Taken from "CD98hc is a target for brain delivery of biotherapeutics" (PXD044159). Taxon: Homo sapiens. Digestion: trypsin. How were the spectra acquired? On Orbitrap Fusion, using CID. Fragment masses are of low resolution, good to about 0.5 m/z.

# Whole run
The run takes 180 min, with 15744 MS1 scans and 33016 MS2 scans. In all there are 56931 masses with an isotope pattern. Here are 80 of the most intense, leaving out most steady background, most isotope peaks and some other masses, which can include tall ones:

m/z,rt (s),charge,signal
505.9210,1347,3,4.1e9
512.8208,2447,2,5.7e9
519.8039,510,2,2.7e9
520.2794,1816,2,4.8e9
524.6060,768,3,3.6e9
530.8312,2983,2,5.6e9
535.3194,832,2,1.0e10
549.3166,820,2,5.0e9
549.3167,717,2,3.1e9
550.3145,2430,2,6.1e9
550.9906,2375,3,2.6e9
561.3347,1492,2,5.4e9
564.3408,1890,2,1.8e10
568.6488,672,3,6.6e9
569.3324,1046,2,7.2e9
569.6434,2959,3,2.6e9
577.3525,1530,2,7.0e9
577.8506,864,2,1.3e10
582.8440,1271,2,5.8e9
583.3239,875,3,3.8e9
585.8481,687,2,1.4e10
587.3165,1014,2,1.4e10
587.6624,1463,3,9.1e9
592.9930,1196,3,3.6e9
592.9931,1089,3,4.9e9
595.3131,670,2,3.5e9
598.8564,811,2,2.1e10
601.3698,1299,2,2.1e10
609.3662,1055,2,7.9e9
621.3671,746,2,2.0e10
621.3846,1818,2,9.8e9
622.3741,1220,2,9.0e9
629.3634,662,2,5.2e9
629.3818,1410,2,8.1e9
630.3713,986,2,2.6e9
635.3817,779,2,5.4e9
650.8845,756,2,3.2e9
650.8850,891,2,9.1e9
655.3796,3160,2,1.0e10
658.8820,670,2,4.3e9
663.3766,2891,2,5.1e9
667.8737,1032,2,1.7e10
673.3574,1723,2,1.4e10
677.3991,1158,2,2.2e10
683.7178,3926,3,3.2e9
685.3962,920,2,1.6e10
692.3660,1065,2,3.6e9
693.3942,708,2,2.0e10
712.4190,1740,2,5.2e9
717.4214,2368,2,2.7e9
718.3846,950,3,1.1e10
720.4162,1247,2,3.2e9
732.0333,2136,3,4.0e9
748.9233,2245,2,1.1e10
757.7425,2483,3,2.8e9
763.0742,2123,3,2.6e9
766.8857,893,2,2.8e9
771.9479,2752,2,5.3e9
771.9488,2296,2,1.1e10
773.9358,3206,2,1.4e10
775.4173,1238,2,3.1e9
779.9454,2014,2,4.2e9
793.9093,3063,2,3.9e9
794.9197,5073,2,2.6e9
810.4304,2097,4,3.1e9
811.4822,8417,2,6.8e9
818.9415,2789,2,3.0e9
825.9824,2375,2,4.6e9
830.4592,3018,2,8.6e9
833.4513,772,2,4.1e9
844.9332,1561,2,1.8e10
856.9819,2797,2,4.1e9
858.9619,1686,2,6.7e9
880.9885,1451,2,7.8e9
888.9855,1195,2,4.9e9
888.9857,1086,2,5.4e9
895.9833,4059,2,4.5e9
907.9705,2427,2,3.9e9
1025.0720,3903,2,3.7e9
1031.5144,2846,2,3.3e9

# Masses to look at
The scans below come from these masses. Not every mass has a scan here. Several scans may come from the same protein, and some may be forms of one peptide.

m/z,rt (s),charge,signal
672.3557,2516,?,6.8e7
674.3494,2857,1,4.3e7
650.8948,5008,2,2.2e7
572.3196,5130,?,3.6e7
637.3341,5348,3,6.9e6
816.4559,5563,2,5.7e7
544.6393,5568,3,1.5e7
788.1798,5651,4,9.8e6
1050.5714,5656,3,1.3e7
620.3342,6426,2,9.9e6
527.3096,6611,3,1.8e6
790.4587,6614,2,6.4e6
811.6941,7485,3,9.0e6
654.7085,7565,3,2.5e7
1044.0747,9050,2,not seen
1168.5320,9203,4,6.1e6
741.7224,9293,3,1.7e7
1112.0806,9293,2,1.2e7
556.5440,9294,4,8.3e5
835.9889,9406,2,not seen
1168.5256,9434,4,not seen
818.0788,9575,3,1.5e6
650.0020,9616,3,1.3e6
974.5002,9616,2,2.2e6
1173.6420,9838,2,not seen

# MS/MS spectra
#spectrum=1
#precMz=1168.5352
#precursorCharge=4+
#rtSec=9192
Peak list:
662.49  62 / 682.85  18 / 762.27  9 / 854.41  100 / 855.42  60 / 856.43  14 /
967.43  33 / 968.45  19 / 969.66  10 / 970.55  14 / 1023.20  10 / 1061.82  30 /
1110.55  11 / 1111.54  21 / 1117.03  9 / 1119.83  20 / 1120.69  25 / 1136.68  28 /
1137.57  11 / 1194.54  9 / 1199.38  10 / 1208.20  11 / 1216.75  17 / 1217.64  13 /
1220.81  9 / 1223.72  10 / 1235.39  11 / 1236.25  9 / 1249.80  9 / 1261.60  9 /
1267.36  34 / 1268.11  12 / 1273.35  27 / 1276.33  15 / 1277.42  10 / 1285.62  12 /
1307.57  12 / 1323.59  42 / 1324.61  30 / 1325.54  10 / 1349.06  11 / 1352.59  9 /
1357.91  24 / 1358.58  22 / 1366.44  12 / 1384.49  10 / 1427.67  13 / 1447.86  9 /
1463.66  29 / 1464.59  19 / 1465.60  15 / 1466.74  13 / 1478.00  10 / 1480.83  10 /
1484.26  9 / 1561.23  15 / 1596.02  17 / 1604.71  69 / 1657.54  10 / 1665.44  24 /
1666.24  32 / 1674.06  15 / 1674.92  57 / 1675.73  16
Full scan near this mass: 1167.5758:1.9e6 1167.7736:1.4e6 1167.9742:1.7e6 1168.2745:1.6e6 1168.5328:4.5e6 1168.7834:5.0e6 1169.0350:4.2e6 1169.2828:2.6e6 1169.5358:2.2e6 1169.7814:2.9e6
Best candidate: [TMT6plex]-QMLC[Carbamidomethyl]TC[Carbamidomethyl]LGNGVSC[Carbamidomethyl]QETAVTQTYGGNSNGEPC[Carbamidomethyl]VLPFTYNGR at M+1 (0.45) or [TMT6plex]-QMLC[Carbamidomethyl]TC[Carbamidomethyl]LGNGVSC[Carbamidomethyl]QETAVTQTYGGNSN[Deamidated]GEPC[Carbamidomethyl]VLPFTYNGR (0.25) or [TMT6plex]-QMLC[Carbamidomethyl]TC[Carbamidomethyl]LGN[Deamidated]GVSC[Carbamidomethyl]QETAVTQTYGGNSNGEPC[Carbamidomethyl]VLPFTYNGR (0.05)
Protein: Fibronectin (FN1, P02751), if the peptide is right
Fragment matches, assuming the first: y11^2 at 662.49, b4 at 762.27, y7 at 854.41, y7+i at 855.42, y8 at 967.43, y8+i at 968.45, y22^2 at 1216.75, b9 at 1307.57, y11 at 1323.59, y11+i at 1324.61, y25^2 at 1352.59, b11 at 1463.66, b11+i at 1464.59, y27^2 or b25^2 at 1480.83, y29^2 at 1604.71, b29-18^2 at 1665.44

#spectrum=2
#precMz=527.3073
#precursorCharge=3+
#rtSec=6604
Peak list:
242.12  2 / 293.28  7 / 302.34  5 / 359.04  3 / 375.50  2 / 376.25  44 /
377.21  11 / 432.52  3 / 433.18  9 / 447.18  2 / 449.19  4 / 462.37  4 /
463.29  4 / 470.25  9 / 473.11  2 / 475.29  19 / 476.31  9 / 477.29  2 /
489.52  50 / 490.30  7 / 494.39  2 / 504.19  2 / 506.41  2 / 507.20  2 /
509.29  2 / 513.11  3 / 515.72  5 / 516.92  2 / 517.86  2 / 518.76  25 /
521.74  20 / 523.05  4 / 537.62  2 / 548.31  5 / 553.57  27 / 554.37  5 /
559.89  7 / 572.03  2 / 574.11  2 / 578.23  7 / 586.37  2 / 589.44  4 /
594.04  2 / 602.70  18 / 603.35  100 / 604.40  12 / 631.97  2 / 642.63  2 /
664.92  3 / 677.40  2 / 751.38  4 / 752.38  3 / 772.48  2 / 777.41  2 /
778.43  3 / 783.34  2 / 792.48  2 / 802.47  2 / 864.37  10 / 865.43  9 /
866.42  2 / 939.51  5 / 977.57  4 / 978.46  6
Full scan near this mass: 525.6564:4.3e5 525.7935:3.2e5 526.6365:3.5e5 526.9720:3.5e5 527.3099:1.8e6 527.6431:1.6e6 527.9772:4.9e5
Best candidate: [TMT6plex]-DYQDLLQVK[TMT6plex] (0.85)
Protein: Synemin (SYNM, O15061)
Fragment matches: y3^2 at 302.34, y1 at 376.25, y1+i at 377.21, b5^2 at 433.18, y2 at 475.29, b6^2 at 489.52, b7^2 at 553.57, b8^2 at 602.70, y3 at 603.35, y3+i at 604.40, b4 at 751.38, b4+i at 752.38, b5 at 864.37, b6 at 977.57

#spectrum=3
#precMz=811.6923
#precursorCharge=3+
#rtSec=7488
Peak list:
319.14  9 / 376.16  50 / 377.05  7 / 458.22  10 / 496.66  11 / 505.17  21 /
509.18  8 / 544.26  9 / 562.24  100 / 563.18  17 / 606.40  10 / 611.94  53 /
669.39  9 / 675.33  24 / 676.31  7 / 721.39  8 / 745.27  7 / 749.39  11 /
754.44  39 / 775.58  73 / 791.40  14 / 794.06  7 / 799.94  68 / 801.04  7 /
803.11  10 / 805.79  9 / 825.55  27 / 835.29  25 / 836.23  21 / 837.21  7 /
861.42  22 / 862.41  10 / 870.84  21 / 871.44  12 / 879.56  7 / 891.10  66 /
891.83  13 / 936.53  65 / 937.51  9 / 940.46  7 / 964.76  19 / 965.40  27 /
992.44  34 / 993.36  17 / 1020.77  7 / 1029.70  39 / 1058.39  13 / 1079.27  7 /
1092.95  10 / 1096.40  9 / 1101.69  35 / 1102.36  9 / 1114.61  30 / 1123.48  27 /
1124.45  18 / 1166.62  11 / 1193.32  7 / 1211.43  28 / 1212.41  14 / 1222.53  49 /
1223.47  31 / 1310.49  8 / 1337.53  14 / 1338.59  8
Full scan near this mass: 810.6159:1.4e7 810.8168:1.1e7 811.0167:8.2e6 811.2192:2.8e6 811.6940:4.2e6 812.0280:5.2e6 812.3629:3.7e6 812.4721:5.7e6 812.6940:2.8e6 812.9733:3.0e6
Best candidate: [TMT6plex]-PYQGWMMVDC[Carbamidomethyl]TC[Carbamidomethyl]LGEGSGR (0.99)
Protein: Fibronectin (FN1, P02751)
Fragment matches: y3 at 319.14, y4 at 376.16, y4+i at 377.05, y5 at 505.17, y6-18 at 544.26, y6 at 562.24, y6+i at 563.18, y11^2 at 606.40, b8^2 at 611.94, b9^2 at 669.39, y7 or b4 at 675.33, y13^2 at 721.39, b10^2 at 749.39, b11^2 at 799.94, p-18^3 at 805.79, y8 at 835.29, b5 at 861.42, b5+i at 862.41, b12-18^2 or y15-18^2 at 870.84, b13^2 or y9 at 936.53, b14^2 at 965.40, b6 at 992.44, b6+i at 993.36, b15^2 at 1029.70, b16^2 at 1058.39, y10 at 1096.40, b17^2 at 1101.69, b7 at 1123.48, b7+i at 1124.45, y11 at 1211.43, y11+i at 1212.41, b8 at 1222.53, b8+i at 1223.47, y12 at 1310.49, b9 at 1337.53, b9+i at 1338.59

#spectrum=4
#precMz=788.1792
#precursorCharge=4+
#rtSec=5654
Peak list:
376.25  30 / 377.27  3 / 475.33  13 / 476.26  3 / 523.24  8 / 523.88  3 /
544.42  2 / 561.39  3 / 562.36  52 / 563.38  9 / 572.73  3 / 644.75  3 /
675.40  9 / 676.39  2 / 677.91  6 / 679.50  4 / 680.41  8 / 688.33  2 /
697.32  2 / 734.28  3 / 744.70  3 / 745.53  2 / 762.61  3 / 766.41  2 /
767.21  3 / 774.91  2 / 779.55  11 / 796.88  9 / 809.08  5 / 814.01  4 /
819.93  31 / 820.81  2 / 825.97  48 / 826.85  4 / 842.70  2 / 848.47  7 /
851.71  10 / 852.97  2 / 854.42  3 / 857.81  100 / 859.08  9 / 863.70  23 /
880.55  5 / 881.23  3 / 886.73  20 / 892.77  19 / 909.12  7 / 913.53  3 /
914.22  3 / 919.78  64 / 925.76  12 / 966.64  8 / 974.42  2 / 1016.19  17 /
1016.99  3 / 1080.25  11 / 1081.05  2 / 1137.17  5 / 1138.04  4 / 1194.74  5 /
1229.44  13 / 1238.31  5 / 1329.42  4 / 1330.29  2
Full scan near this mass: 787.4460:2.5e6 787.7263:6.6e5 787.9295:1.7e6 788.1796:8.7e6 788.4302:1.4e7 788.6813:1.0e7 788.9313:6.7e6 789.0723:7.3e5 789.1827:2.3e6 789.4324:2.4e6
Best candidate: [TMT6plex]-TEIDK[TMT6plex]PSQMQVTDVQDNSISVK[TMT6plex] (0.99)
Protein: Fibronectin (FN1, P02751)
Fragment matches: y1 at 376.25, y1+i at 377.27, y2 at 475.33, y2+i at 476.26, y3 at 562.36, y3+i at 563.38, y4 at 675.40, y4+i at 676.39, b8^2 at 679.50, b4 at 688.33, y5 at 762.61, b10^2 at 809.08, b12^2 at 909.12, b13^2 at 966.64, b14^2 at 1016.19, b15^2 at 1080.25, b17^2 at 1194.74, b18^2 at 1238.31

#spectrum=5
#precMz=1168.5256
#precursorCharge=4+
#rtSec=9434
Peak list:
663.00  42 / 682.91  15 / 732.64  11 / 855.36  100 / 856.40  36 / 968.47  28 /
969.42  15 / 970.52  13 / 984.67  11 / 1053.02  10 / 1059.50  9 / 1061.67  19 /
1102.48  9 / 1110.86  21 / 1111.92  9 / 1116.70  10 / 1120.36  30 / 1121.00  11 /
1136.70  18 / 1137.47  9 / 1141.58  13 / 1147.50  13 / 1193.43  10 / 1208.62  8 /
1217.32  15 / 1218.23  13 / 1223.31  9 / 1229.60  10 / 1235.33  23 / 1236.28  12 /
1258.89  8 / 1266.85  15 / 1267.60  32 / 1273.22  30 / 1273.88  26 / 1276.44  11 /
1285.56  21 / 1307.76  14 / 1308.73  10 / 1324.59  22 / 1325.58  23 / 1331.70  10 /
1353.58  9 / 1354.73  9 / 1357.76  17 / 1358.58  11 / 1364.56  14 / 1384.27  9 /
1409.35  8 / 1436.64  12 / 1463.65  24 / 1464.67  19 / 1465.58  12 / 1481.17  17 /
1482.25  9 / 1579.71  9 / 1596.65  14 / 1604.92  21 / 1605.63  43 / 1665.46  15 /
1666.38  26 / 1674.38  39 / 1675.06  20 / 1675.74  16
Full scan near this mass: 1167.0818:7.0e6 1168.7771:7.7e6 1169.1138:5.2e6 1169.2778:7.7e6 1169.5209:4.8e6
Best candidate: [TMT6plex]-QMLC[Carbamidomethyl]TC[Carbamidomethyl]LGNGVSC[Carbamidomethyl]QETAVTQTYGGNSNGEPC[Carbamidomethyl]VLPFTYN[Deamidated]GR (0.80)
Protein: Fibronectin (FN1, P02751), if the peptide is right
Fragment matches: y11^2 at 663.00, y7 at 855.36, y7+i at 856.40, y8 at 968.47, y8+i at 969.42, y20^2 at 1102.48, y22^2 at 1217.32, y23^2 at 1266.85, b21^2 at 1285.56, y11 at 1324.59, b22-18^2 at 1357.76, b10 at 1364.56, y12-17 at 1436.64, b11 at 1463.65, b11+i at 1464.67, y29^2 at 1604.92, b29^2 at 1674.38

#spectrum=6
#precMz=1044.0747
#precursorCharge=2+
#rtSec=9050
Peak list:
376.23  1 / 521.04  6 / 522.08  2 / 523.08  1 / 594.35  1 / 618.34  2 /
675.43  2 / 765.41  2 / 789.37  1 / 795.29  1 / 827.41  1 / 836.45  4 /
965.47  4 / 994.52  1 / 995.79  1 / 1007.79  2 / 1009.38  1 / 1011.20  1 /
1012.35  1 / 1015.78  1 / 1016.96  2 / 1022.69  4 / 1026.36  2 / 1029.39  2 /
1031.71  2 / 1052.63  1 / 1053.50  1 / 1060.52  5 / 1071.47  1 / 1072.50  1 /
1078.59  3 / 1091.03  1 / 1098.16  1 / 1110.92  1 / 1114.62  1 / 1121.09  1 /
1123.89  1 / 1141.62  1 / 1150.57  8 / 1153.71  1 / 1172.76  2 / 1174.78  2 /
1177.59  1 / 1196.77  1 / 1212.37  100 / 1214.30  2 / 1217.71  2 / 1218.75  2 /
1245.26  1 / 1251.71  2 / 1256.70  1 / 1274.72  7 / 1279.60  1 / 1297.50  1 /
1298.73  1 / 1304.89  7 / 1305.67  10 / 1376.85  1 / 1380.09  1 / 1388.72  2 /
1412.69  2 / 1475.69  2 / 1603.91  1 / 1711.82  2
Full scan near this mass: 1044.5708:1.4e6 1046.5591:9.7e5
Best candidate: EQLLQSNPVLEAFGNAK[TMT6plex] (0.99)
Protein: Unconventional myosin-Ib (MYO1B, O43795) (or a close relative)
Fragment matches: y4 at 618.34, y5 at 765.41, y6 at 836.45, y7 at 965.47, y8-18 at 1060.52, y8 at 1078.59, y10 at 1274.72, b12-17 at 1305.67, y12 at 1475.69

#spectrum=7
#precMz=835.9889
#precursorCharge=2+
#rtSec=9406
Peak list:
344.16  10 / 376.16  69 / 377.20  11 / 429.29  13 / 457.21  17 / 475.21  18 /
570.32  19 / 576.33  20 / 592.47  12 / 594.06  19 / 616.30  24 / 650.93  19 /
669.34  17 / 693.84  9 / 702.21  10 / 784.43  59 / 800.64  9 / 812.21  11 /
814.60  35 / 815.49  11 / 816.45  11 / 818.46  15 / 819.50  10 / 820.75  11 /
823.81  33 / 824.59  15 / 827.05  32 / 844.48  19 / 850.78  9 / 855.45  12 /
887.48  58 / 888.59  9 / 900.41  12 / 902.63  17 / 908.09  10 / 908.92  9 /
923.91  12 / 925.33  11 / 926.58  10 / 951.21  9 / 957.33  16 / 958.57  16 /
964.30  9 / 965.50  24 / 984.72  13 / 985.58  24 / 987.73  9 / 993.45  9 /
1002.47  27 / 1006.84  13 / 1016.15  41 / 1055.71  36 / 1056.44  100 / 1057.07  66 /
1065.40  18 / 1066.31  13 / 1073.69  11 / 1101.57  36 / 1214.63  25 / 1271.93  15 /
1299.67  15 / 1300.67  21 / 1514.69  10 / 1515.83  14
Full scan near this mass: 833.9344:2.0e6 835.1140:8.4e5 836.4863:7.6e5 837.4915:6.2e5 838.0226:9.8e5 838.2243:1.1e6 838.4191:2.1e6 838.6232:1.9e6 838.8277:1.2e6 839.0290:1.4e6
Best candidate: [TMT6plex]-NLLVDAAEAGLLSR (0.99)
Protein: Synaptotagmin-11 (SYT11, Q9BT88)
Fragment matches: b1 at 344.16, a2 at 429.29, b2 at 457.21, b3 at 570.32, y6 at 616.30, b4 at 669.34, b5 at 784.43, y8 at 816.45, p-18^2 at 827.05, b6 at 855.45, y9 at 887.48, y9+i at 888.59, b7 at 926.58, y10 at 1002.47, b8 at 1055.71, y11 at 1101.57, y12 at 1214.63

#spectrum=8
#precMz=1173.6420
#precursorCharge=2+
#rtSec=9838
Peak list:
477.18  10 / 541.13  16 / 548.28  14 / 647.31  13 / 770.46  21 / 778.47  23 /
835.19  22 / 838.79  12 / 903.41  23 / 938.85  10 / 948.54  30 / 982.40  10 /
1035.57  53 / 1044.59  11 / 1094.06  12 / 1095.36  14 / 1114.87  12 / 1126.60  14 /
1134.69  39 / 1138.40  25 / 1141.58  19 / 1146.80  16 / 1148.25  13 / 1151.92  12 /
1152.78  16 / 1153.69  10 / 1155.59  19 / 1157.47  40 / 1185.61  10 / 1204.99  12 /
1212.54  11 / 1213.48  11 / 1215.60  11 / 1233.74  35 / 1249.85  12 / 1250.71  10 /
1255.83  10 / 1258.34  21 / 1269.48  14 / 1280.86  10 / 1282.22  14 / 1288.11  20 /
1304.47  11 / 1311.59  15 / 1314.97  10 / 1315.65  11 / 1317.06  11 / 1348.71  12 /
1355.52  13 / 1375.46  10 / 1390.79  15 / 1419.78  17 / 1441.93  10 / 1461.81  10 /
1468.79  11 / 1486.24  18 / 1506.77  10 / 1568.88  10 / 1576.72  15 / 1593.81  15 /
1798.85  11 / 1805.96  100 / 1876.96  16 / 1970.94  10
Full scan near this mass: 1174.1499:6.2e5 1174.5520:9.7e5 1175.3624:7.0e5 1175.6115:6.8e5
Best candidate: EINLAPDSSSVVVSGLMVATK[TMT6plex] (0.99)
Protein: Fibronectin (FN1, P02751)
Fragment matches: y2 at 477.18, b5 at 541.13, y3 at 548.28, y4 at 647.31, y5 at 778.47, y16^2 at 903.41, y7 at 948.54, y8 at 1035.57, y9 at 1134.69, b12 at 1212.54, y10 at 1233.74, b13 at 1311.59, y12 at 1419.78, y13 at 1506.77, b16 at 1568.88, y14 at 1593.81, b18 at 1798.85, y16 at 1805.96, y17 at 1876.96, b20 at 1970.94

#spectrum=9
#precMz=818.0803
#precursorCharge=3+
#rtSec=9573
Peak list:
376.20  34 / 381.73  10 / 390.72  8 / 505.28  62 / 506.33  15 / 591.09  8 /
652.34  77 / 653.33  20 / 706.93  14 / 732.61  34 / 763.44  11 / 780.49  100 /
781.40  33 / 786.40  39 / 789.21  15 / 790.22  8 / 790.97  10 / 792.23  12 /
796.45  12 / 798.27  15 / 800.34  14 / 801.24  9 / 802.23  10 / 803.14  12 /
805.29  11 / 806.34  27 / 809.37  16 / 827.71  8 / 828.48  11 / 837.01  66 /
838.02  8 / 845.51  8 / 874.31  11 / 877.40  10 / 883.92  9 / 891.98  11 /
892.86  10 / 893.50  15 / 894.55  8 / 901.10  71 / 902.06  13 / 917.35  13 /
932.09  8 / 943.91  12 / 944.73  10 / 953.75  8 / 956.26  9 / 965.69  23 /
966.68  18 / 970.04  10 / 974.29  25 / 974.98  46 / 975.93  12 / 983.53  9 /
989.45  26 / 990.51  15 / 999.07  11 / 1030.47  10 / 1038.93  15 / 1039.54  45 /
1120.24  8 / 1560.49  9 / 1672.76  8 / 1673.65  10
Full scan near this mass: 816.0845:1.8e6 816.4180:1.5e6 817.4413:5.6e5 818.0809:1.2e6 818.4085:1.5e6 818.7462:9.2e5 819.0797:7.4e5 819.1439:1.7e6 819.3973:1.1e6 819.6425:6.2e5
Best candidate: FADTRPWDPLNDMIQFEK[TMT6plex] (0.90)
Protein: Oxysterol-binding protein-related protein 8 (OSBPL8, Q9BZF1)
Fragment matches: y1 at 376.20, y4^2 at 390.72, y2 at 505.28, y2+i at 506.33, y3 at 652.34, y3+i at 653.33, y10^2 at 732.61, y4-17 at 763.44, y4 or b13^2 at 780.49, b14^2 at 837.01, b7 at 874.31, b15-18^2 at 891.98, y5 at 893.50, y5+i at 894.55, b15^2 at 901.10, b16^2 at 974.29, b8 at 989.45, b8+i at 990.51, b17^2 at 1038.93, b14 at 1672.76, b14+i at 1673.65

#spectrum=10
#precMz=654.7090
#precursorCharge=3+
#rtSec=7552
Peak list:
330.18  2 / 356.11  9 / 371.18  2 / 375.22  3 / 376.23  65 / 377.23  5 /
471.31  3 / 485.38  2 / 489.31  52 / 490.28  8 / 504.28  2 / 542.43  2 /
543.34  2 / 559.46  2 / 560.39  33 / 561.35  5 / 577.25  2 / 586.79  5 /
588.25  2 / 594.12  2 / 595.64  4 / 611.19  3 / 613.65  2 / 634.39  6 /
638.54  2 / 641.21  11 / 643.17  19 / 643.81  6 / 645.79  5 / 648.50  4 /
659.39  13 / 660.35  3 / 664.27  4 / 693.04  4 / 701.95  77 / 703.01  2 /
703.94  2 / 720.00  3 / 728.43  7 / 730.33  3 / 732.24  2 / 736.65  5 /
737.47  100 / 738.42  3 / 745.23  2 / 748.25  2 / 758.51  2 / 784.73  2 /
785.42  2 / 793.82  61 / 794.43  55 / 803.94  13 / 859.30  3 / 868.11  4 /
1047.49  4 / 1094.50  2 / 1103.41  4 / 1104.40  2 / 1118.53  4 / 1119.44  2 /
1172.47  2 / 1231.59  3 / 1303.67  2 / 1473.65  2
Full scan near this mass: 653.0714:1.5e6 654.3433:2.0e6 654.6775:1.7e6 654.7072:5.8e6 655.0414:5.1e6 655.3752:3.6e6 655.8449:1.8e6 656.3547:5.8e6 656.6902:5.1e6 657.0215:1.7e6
Best candidate: NLQPASEYTVSLVAIK[TMT6plex] (0.99)
Protein: Fibronectin (FN1, P02751)
Fragment matches: b3 at 356.11, y1 at 376.23, y1+i at 377.23, y2-18 at 471.31, y2 at 489.31, y2+i at 490.28, y3-18 at 542.43, y3 at 560.39, y3+i at 561.35, b11-18^2 at 586.79, b6 at 611.19, b12-18^2 at 643.17, y4 at 659.39, y4+i at 660.35, b13^2 at 701.95, y11^2 at 720.00, b14-18^2 at 728.43, b14^2 at 737.47, b15^2 at 793.82, y13^2 at 803.94, y14^2 at 868.11, b10 at 1103.41, b10+i at 1104.40, b11-18 at 1172.47, b12 at 1303.67

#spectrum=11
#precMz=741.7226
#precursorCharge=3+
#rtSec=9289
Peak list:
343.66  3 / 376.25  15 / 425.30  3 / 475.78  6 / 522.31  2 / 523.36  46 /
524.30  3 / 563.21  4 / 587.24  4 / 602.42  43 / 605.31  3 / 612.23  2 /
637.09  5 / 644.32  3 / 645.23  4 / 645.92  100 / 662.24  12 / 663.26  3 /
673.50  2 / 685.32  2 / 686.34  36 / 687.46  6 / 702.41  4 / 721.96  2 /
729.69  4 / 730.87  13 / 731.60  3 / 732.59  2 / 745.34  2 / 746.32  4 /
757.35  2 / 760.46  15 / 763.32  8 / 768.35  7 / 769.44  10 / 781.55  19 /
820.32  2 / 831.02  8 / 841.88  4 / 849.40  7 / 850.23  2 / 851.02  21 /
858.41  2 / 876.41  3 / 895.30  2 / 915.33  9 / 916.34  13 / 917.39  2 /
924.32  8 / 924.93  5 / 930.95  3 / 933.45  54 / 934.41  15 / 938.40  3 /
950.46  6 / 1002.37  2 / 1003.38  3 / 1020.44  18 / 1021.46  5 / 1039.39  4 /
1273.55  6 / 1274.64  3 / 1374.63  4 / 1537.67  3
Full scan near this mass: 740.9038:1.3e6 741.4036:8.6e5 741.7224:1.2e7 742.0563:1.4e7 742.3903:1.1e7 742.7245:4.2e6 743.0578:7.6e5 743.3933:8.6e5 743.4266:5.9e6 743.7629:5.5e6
Best candidate: NTFAEVTGLSPGVTYYFK[TMT6plex] (0.99)
Protein: Fibronectin (FN1, P02751)
Fragment matches: y3^2 at 343.66, y1 at 376.25, y4^2 at 425.30, y5^2 at 475.78, y2 at 523.36, y2+i at 524.30, b5 at 563.21, y8^2 at 602.42, b6-18 at 644.32, b6-17 at 645.23, y9^2 at 645.92, b6 at 662.24, b6+i at 663.26, y3 at 686.34, y3+i at 687.46, y10^2 at 702.41, y11^2 at 730.87, b7-18 at 745.34, b7-17 at 746.32, b15-18^2 at 760.46, b7 at 763.32, b15^2 at 769.44, y12^2 at 781.55, b8 at 820.32, y13^2 at 831.02, b16-18^2 at 841.88, y4 at 849.40, y4+i at 850.23, b16^2 at 851.02, b17-18^2 or b9-18 at 915.33, b9-17 at 916.34, b9-17+i at 917.39, b17^2 at 924.32, y15^2 at 930.95, b9 at 933.45, b9+i at 934.41, y5 at 950.46, b10-17 at 1003.38, b10 at 1020.44, b10+i at 1021.46, b13 at 1273.55, b13+i at 1274.64, b14 at 1374.63, b15 at 1537.67

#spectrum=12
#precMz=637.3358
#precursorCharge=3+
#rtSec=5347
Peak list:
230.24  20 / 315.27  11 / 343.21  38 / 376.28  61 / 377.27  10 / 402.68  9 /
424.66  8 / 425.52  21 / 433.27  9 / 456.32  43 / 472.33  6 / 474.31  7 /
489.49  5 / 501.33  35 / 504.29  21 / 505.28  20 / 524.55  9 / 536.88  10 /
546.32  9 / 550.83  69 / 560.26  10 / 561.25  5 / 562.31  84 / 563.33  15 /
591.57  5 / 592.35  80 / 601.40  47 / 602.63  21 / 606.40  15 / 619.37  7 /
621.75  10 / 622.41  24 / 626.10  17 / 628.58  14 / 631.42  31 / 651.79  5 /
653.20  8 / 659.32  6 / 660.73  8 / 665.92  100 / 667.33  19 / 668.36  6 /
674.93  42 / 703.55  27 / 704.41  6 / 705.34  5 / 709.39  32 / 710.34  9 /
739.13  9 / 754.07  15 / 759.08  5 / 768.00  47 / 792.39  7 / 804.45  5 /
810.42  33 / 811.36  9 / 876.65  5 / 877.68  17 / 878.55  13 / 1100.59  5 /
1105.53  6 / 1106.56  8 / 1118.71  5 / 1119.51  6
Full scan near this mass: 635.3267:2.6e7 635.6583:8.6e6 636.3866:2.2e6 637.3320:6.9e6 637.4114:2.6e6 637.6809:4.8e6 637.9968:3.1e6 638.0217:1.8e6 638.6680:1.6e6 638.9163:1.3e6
Best candidate: [TMT6plex]-AHTMTDDVTFWK[TMT6plex] (0.90)
Protein: Clathrin heavy chain 1 (CLTC, Q00610)
Fragment matches: y1 at 376.28, y1+i at 377.27, b7^2 at 501.33, b8^2 at 550.83, y2 at 562.31, y2+i at 563.33, b9-18^2 at 592.35, b9^2 at 601.40, p-18^3 at 631.42, b10-18^2 at 665.92, b10^2 at 674.93, y3 at 709.39, y3+i at 710.34, b11^2 at 768.00, y4-18 at 792.39, y4 at 810.42, y4+i at 811.36, b8 at 1100.59

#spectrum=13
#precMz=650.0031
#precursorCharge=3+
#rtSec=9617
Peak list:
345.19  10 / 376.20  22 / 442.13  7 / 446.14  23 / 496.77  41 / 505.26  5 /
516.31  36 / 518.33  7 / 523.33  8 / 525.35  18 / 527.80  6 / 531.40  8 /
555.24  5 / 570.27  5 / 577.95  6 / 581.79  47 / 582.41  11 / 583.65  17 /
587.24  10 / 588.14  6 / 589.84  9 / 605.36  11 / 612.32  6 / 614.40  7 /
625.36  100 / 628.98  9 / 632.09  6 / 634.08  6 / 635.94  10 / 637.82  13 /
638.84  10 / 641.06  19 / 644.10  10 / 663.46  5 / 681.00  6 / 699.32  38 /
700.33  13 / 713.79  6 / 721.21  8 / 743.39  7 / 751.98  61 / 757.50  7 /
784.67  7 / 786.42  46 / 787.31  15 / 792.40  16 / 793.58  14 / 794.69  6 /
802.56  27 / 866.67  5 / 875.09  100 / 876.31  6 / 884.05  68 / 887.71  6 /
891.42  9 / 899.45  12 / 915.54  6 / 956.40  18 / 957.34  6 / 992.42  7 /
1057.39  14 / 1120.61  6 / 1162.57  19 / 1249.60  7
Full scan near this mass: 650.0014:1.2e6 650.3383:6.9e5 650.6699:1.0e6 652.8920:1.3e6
Best candidate: [TMT6plex]-NTFAEVTGLSPGVTYY (0.98)
Protein: Fibronectin (FN1, P02751)
Fragment matches: y2 at 345.19, y3 at 446.14, b7^2 at 496.77, b8-18^2 at 516.31, b8^2 at 525.35, b9^2 at 581.79, b10^2 at 625.36, p-18^3 at 644.10, b4 at 663.46, y6 at 699.32, y6+i at 700.33, b13^2 at 751.98, y7 at 786.42, y7+i at 787.31, b5 at 792.40, b14^2 at 802.56, b15-18^2 at 875.09, b15^2 at 884.05, b6 at 891.42, y8 at 899.45, y9 at 956.40, y9+i at 957.34, b7 at 992.42, y10 at 1057.39, b9 at 1162.57, b10 at 1249.60

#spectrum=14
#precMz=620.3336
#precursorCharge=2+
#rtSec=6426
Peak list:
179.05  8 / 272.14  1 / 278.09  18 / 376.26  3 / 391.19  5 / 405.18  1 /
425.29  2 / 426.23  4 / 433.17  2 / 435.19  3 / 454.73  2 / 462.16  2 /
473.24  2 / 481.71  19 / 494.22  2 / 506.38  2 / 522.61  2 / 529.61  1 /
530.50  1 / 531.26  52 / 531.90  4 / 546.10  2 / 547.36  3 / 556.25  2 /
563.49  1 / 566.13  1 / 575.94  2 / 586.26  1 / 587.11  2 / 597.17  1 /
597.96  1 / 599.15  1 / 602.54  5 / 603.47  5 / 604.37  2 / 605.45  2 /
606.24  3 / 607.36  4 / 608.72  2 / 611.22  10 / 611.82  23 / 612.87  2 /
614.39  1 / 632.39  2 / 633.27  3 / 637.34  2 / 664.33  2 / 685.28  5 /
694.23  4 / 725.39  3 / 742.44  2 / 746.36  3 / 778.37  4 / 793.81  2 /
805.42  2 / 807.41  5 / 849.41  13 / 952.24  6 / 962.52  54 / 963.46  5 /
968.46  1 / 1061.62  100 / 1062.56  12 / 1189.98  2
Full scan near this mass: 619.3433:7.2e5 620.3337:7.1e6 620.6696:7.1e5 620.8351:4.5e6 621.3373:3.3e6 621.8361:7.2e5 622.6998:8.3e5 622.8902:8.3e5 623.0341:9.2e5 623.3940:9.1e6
Best candidate: [TMT6plex]-TYLGNALVC[Carbamidomethyl] (0.99)
Protein: Fibronectin (FN1, P02751)
Fragment matches: y1 at 179.05, y2 at 278.09, y3 at 391.19, b3 at 607.36, p-18^2 at 611.22, y6 at 633.27, b4 at 664.33, y7 at 746.36, b5 at 778.37, b6 at 849.41, b7 at 962.52, b7+i at 963.46, b8 at 1061.62, b8+i at 1062.56

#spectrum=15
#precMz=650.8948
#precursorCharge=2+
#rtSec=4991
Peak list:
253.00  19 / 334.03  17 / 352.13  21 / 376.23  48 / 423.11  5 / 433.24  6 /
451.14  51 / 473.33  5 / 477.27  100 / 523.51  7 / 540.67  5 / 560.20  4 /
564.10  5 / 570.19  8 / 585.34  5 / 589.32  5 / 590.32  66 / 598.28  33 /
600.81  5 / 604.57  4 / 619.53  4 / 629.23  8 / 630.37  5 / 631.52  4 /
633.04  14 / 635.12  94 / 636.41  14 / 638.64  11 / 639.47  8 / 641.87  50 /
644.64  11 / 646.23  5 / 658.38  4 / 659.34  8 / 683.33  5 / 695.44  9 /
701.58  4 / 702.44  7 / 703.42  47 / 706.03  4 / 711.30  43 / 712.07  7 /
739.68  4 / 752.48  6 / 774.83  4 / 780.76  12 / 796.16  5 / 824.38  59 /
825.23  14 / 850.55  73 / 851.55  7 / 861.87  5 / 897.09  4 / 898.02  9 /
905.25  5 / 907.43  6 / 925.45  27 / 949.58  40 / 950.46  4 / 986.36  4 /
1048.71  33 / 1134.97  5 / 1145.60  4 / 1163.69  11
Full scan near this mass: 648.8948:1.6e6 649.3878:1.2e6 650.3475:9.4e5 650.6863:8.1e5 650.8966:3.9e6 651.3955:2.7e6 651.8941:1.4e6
Best candidate: HDVVFLITK[TMT6plex] (0.99)
Protein: Clathrin heavy chain 1 (CLTC, Q00610)
Fragment matches: b2 at 253.00, b3-18 at 334.03, b3 at 352.13, y1 at 376.23, b4-18 at 433.24, b4 at 451.14, y2 at 477.27, a5 at 570.19, y3 at 590.32, b5 at 598.28, p-18^2 at 641.87, a6 at 683.33, y4 at 703.42, b6 at 711.30, b7 at 824.38, b7+i at 825.23, y5 at 850.55, y5+i at 851.55, b8-18 at 907.43, b8 at 925.45, y6 at 949.58, y6+i at 950.46, y7 at 1048.71, y8-18 at 1145.60, y8 at 1163.69

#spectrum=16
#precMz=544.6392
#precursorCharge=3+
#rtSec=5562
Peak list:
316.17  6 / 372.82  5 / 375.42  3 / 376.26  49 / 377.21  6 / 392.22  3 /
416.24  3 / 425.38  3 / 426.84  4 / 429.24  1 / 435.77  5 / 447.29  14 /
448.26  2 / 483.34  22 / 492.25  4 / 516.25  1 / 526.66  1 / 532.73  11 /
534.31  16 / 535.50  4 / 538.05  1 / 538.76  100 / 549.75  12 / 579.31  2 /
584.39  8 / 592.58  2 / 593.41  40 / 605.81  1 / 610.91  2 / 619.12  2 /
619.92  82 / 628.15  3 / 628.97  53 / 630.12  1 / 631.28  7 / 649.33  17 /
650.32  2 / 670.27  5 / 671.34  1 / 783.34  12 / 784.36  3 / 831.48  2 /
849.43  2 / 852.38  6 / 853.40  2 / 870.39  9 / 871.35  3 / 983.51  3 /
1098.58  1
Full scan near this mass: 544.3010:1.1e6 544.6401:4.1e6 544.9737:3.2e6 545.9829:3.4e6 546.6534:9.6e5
Best candidate: [TMT6plex]-YNYLSLDSAK[TMT6plex] (0.99)
Protein: Unconventional myosin-Ib (MYO1B, O43795)
Fragment matches: y5-18^2 at 372.82, y1 at 376.26, y1+i at 377.21, y6-18^2 at 416.24, y6^2 at 425.38, b5-18^2 at 426.84, b5^2 at 435.77, y2 at 447.29, y2+i at 448.26, b6-18^2 at 483.34, b6^2 at 492.25, y3 at 534.31, y3+i at 535.50, p-18^3 at 538.76, b7^2 at 549.75, b8-18^2 at 584.39, b8^2 at 593.41, b9-18^2 at 619.92, b9^2 at 628.97, y4-18 at 631.28, y4 at 649.33, y4+i at 650.32, b3 at 670.27, b3+i at 671.34, b4 at 783.34, b4+i at 784.36, y6 at 849.43, b5-18 at 852.38, b5 at 870.39, b5+i at 871.35, b6 at 983.51, b7 at 1098.58

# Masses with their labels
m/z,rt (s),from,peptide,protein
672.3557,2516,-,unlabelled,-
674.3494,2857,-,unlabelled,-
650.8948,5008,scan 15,HDVVFLITK[TMT6plex],CLTC
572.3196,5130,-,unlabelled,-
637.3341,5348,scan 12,[TMT6plex]-AHTMTDDVTFWK[TMT6plex],CLTC
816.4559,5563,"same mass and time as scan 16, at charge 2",[TMT6plex]-YNYLSLDSAK[TMT6plex],MYO1B
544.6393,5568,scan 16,[TMT6plex]-YNYLSLDSAK[TMT6plex],MYO1B
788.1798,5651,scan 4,[TMT6plex]-TEIDK[TMT6plex]PSQMQVTDVQDNSISVK[TMT6plex],FN1
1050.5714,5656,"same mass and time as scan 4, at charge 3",[TMT6plex]-TEIDK[TMT6plex]PSQMQVTDVQDNSISVK[TMT6plex],FN1
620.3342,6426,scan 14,[TMT6plex]-TYLGNALVC[Carbamidomethyl],FN1
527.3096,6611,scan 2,[TMT6plex]-DYQDLLQVK[TMT6plex],SYNM
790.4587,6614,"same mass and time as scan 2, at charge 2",[TMT6plex]-DYQDLLQVK[TMT6plex],SYNM
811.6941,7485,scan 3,[TMT6plex]-PYQGWMMVDC[Carbamidomethyl]TC[Carbamidomethyl]LGEGSGR,FN1
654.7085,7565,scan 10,NLQPASEYTVSLVAIK[TMT6plex],FN1
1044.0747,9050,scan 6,EQLLQSNPVLEAFGNAK[TMT6plex],MYO1B (or a close relative)
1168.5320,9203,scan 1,[TMT6plex]-QMLC[Carbamidomethyl]TC[Carbamidomethyl]LGNGVSC[Carbamidomethyl]QETAVTQTYGGNSNGEPC[Carbamidomethyl]VLPFTYNGR at M+1 (only a guess),"FN1, if the peptide is right"
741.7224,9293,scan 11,NTFAEVTGLSPGVTYYFK[TMT6plex],FN1
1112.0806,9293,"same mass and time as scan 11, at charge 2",NTFAEVTGLSPGVTYYFK[TMT6plex],FN1
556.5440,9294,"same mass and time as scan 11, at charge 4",NTFAEVTGLSPGVTYYFK[TMT6plex],FN1
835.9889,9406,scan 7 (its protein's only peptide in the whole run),[TMT6plex]-NLLVDAAEAGLLSR,SYT11 (rests on one peptide)
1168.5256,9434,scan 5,[TMT6plex]-QMLC[Carbamidomethyl]TC[Carbamidomethyl]LGNGVSC[Carbamidomethyl]QETAVTQTYGGNSNGEPC[Carbamidomethyl]VLPFTYN[Deamidated]GR (uncertain),"FN1, if the peptide is right"
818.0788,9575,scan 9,FADTRPWDPLNDMIQFEK[TMT6plex],OSBPL8
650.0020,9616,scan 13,[TMT6plex]-NTFAEVTGLSPGVTYY,FN1
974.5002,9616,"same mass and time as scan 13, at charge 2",[TMT6plex]-NTFAEVTGLSPGVTYY,FN1
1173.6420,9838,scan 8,EINLAPDSSSVVVSGLMVATK[TMT6plex],FN1

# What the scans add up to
- Scans 3, 4, 8, 10, 11, 13 and 14: 7 peptides of Fibronectin (FN1, P02751). These scans cover residues 68-76, 204-222, 959-976, 1055-1070, 1631-1652 and 1858-1878 of its 2477 residues. Scans 1 and 5 may belong here too.
- Scans 6 and 16: 2 peptides of Unconventional myosin-Ib (MYO1B, O43795). These scans cover residues 140-156 and 232-241 of its 1136 residues. 1 of the peptides could also come from a close relative.
- Scans 12 and 15: 2 peptides of Clathrin heavy chain 1 (CLTC, Q00610). These scans cover residues 101-112 and 270-278 of its 1675 residues.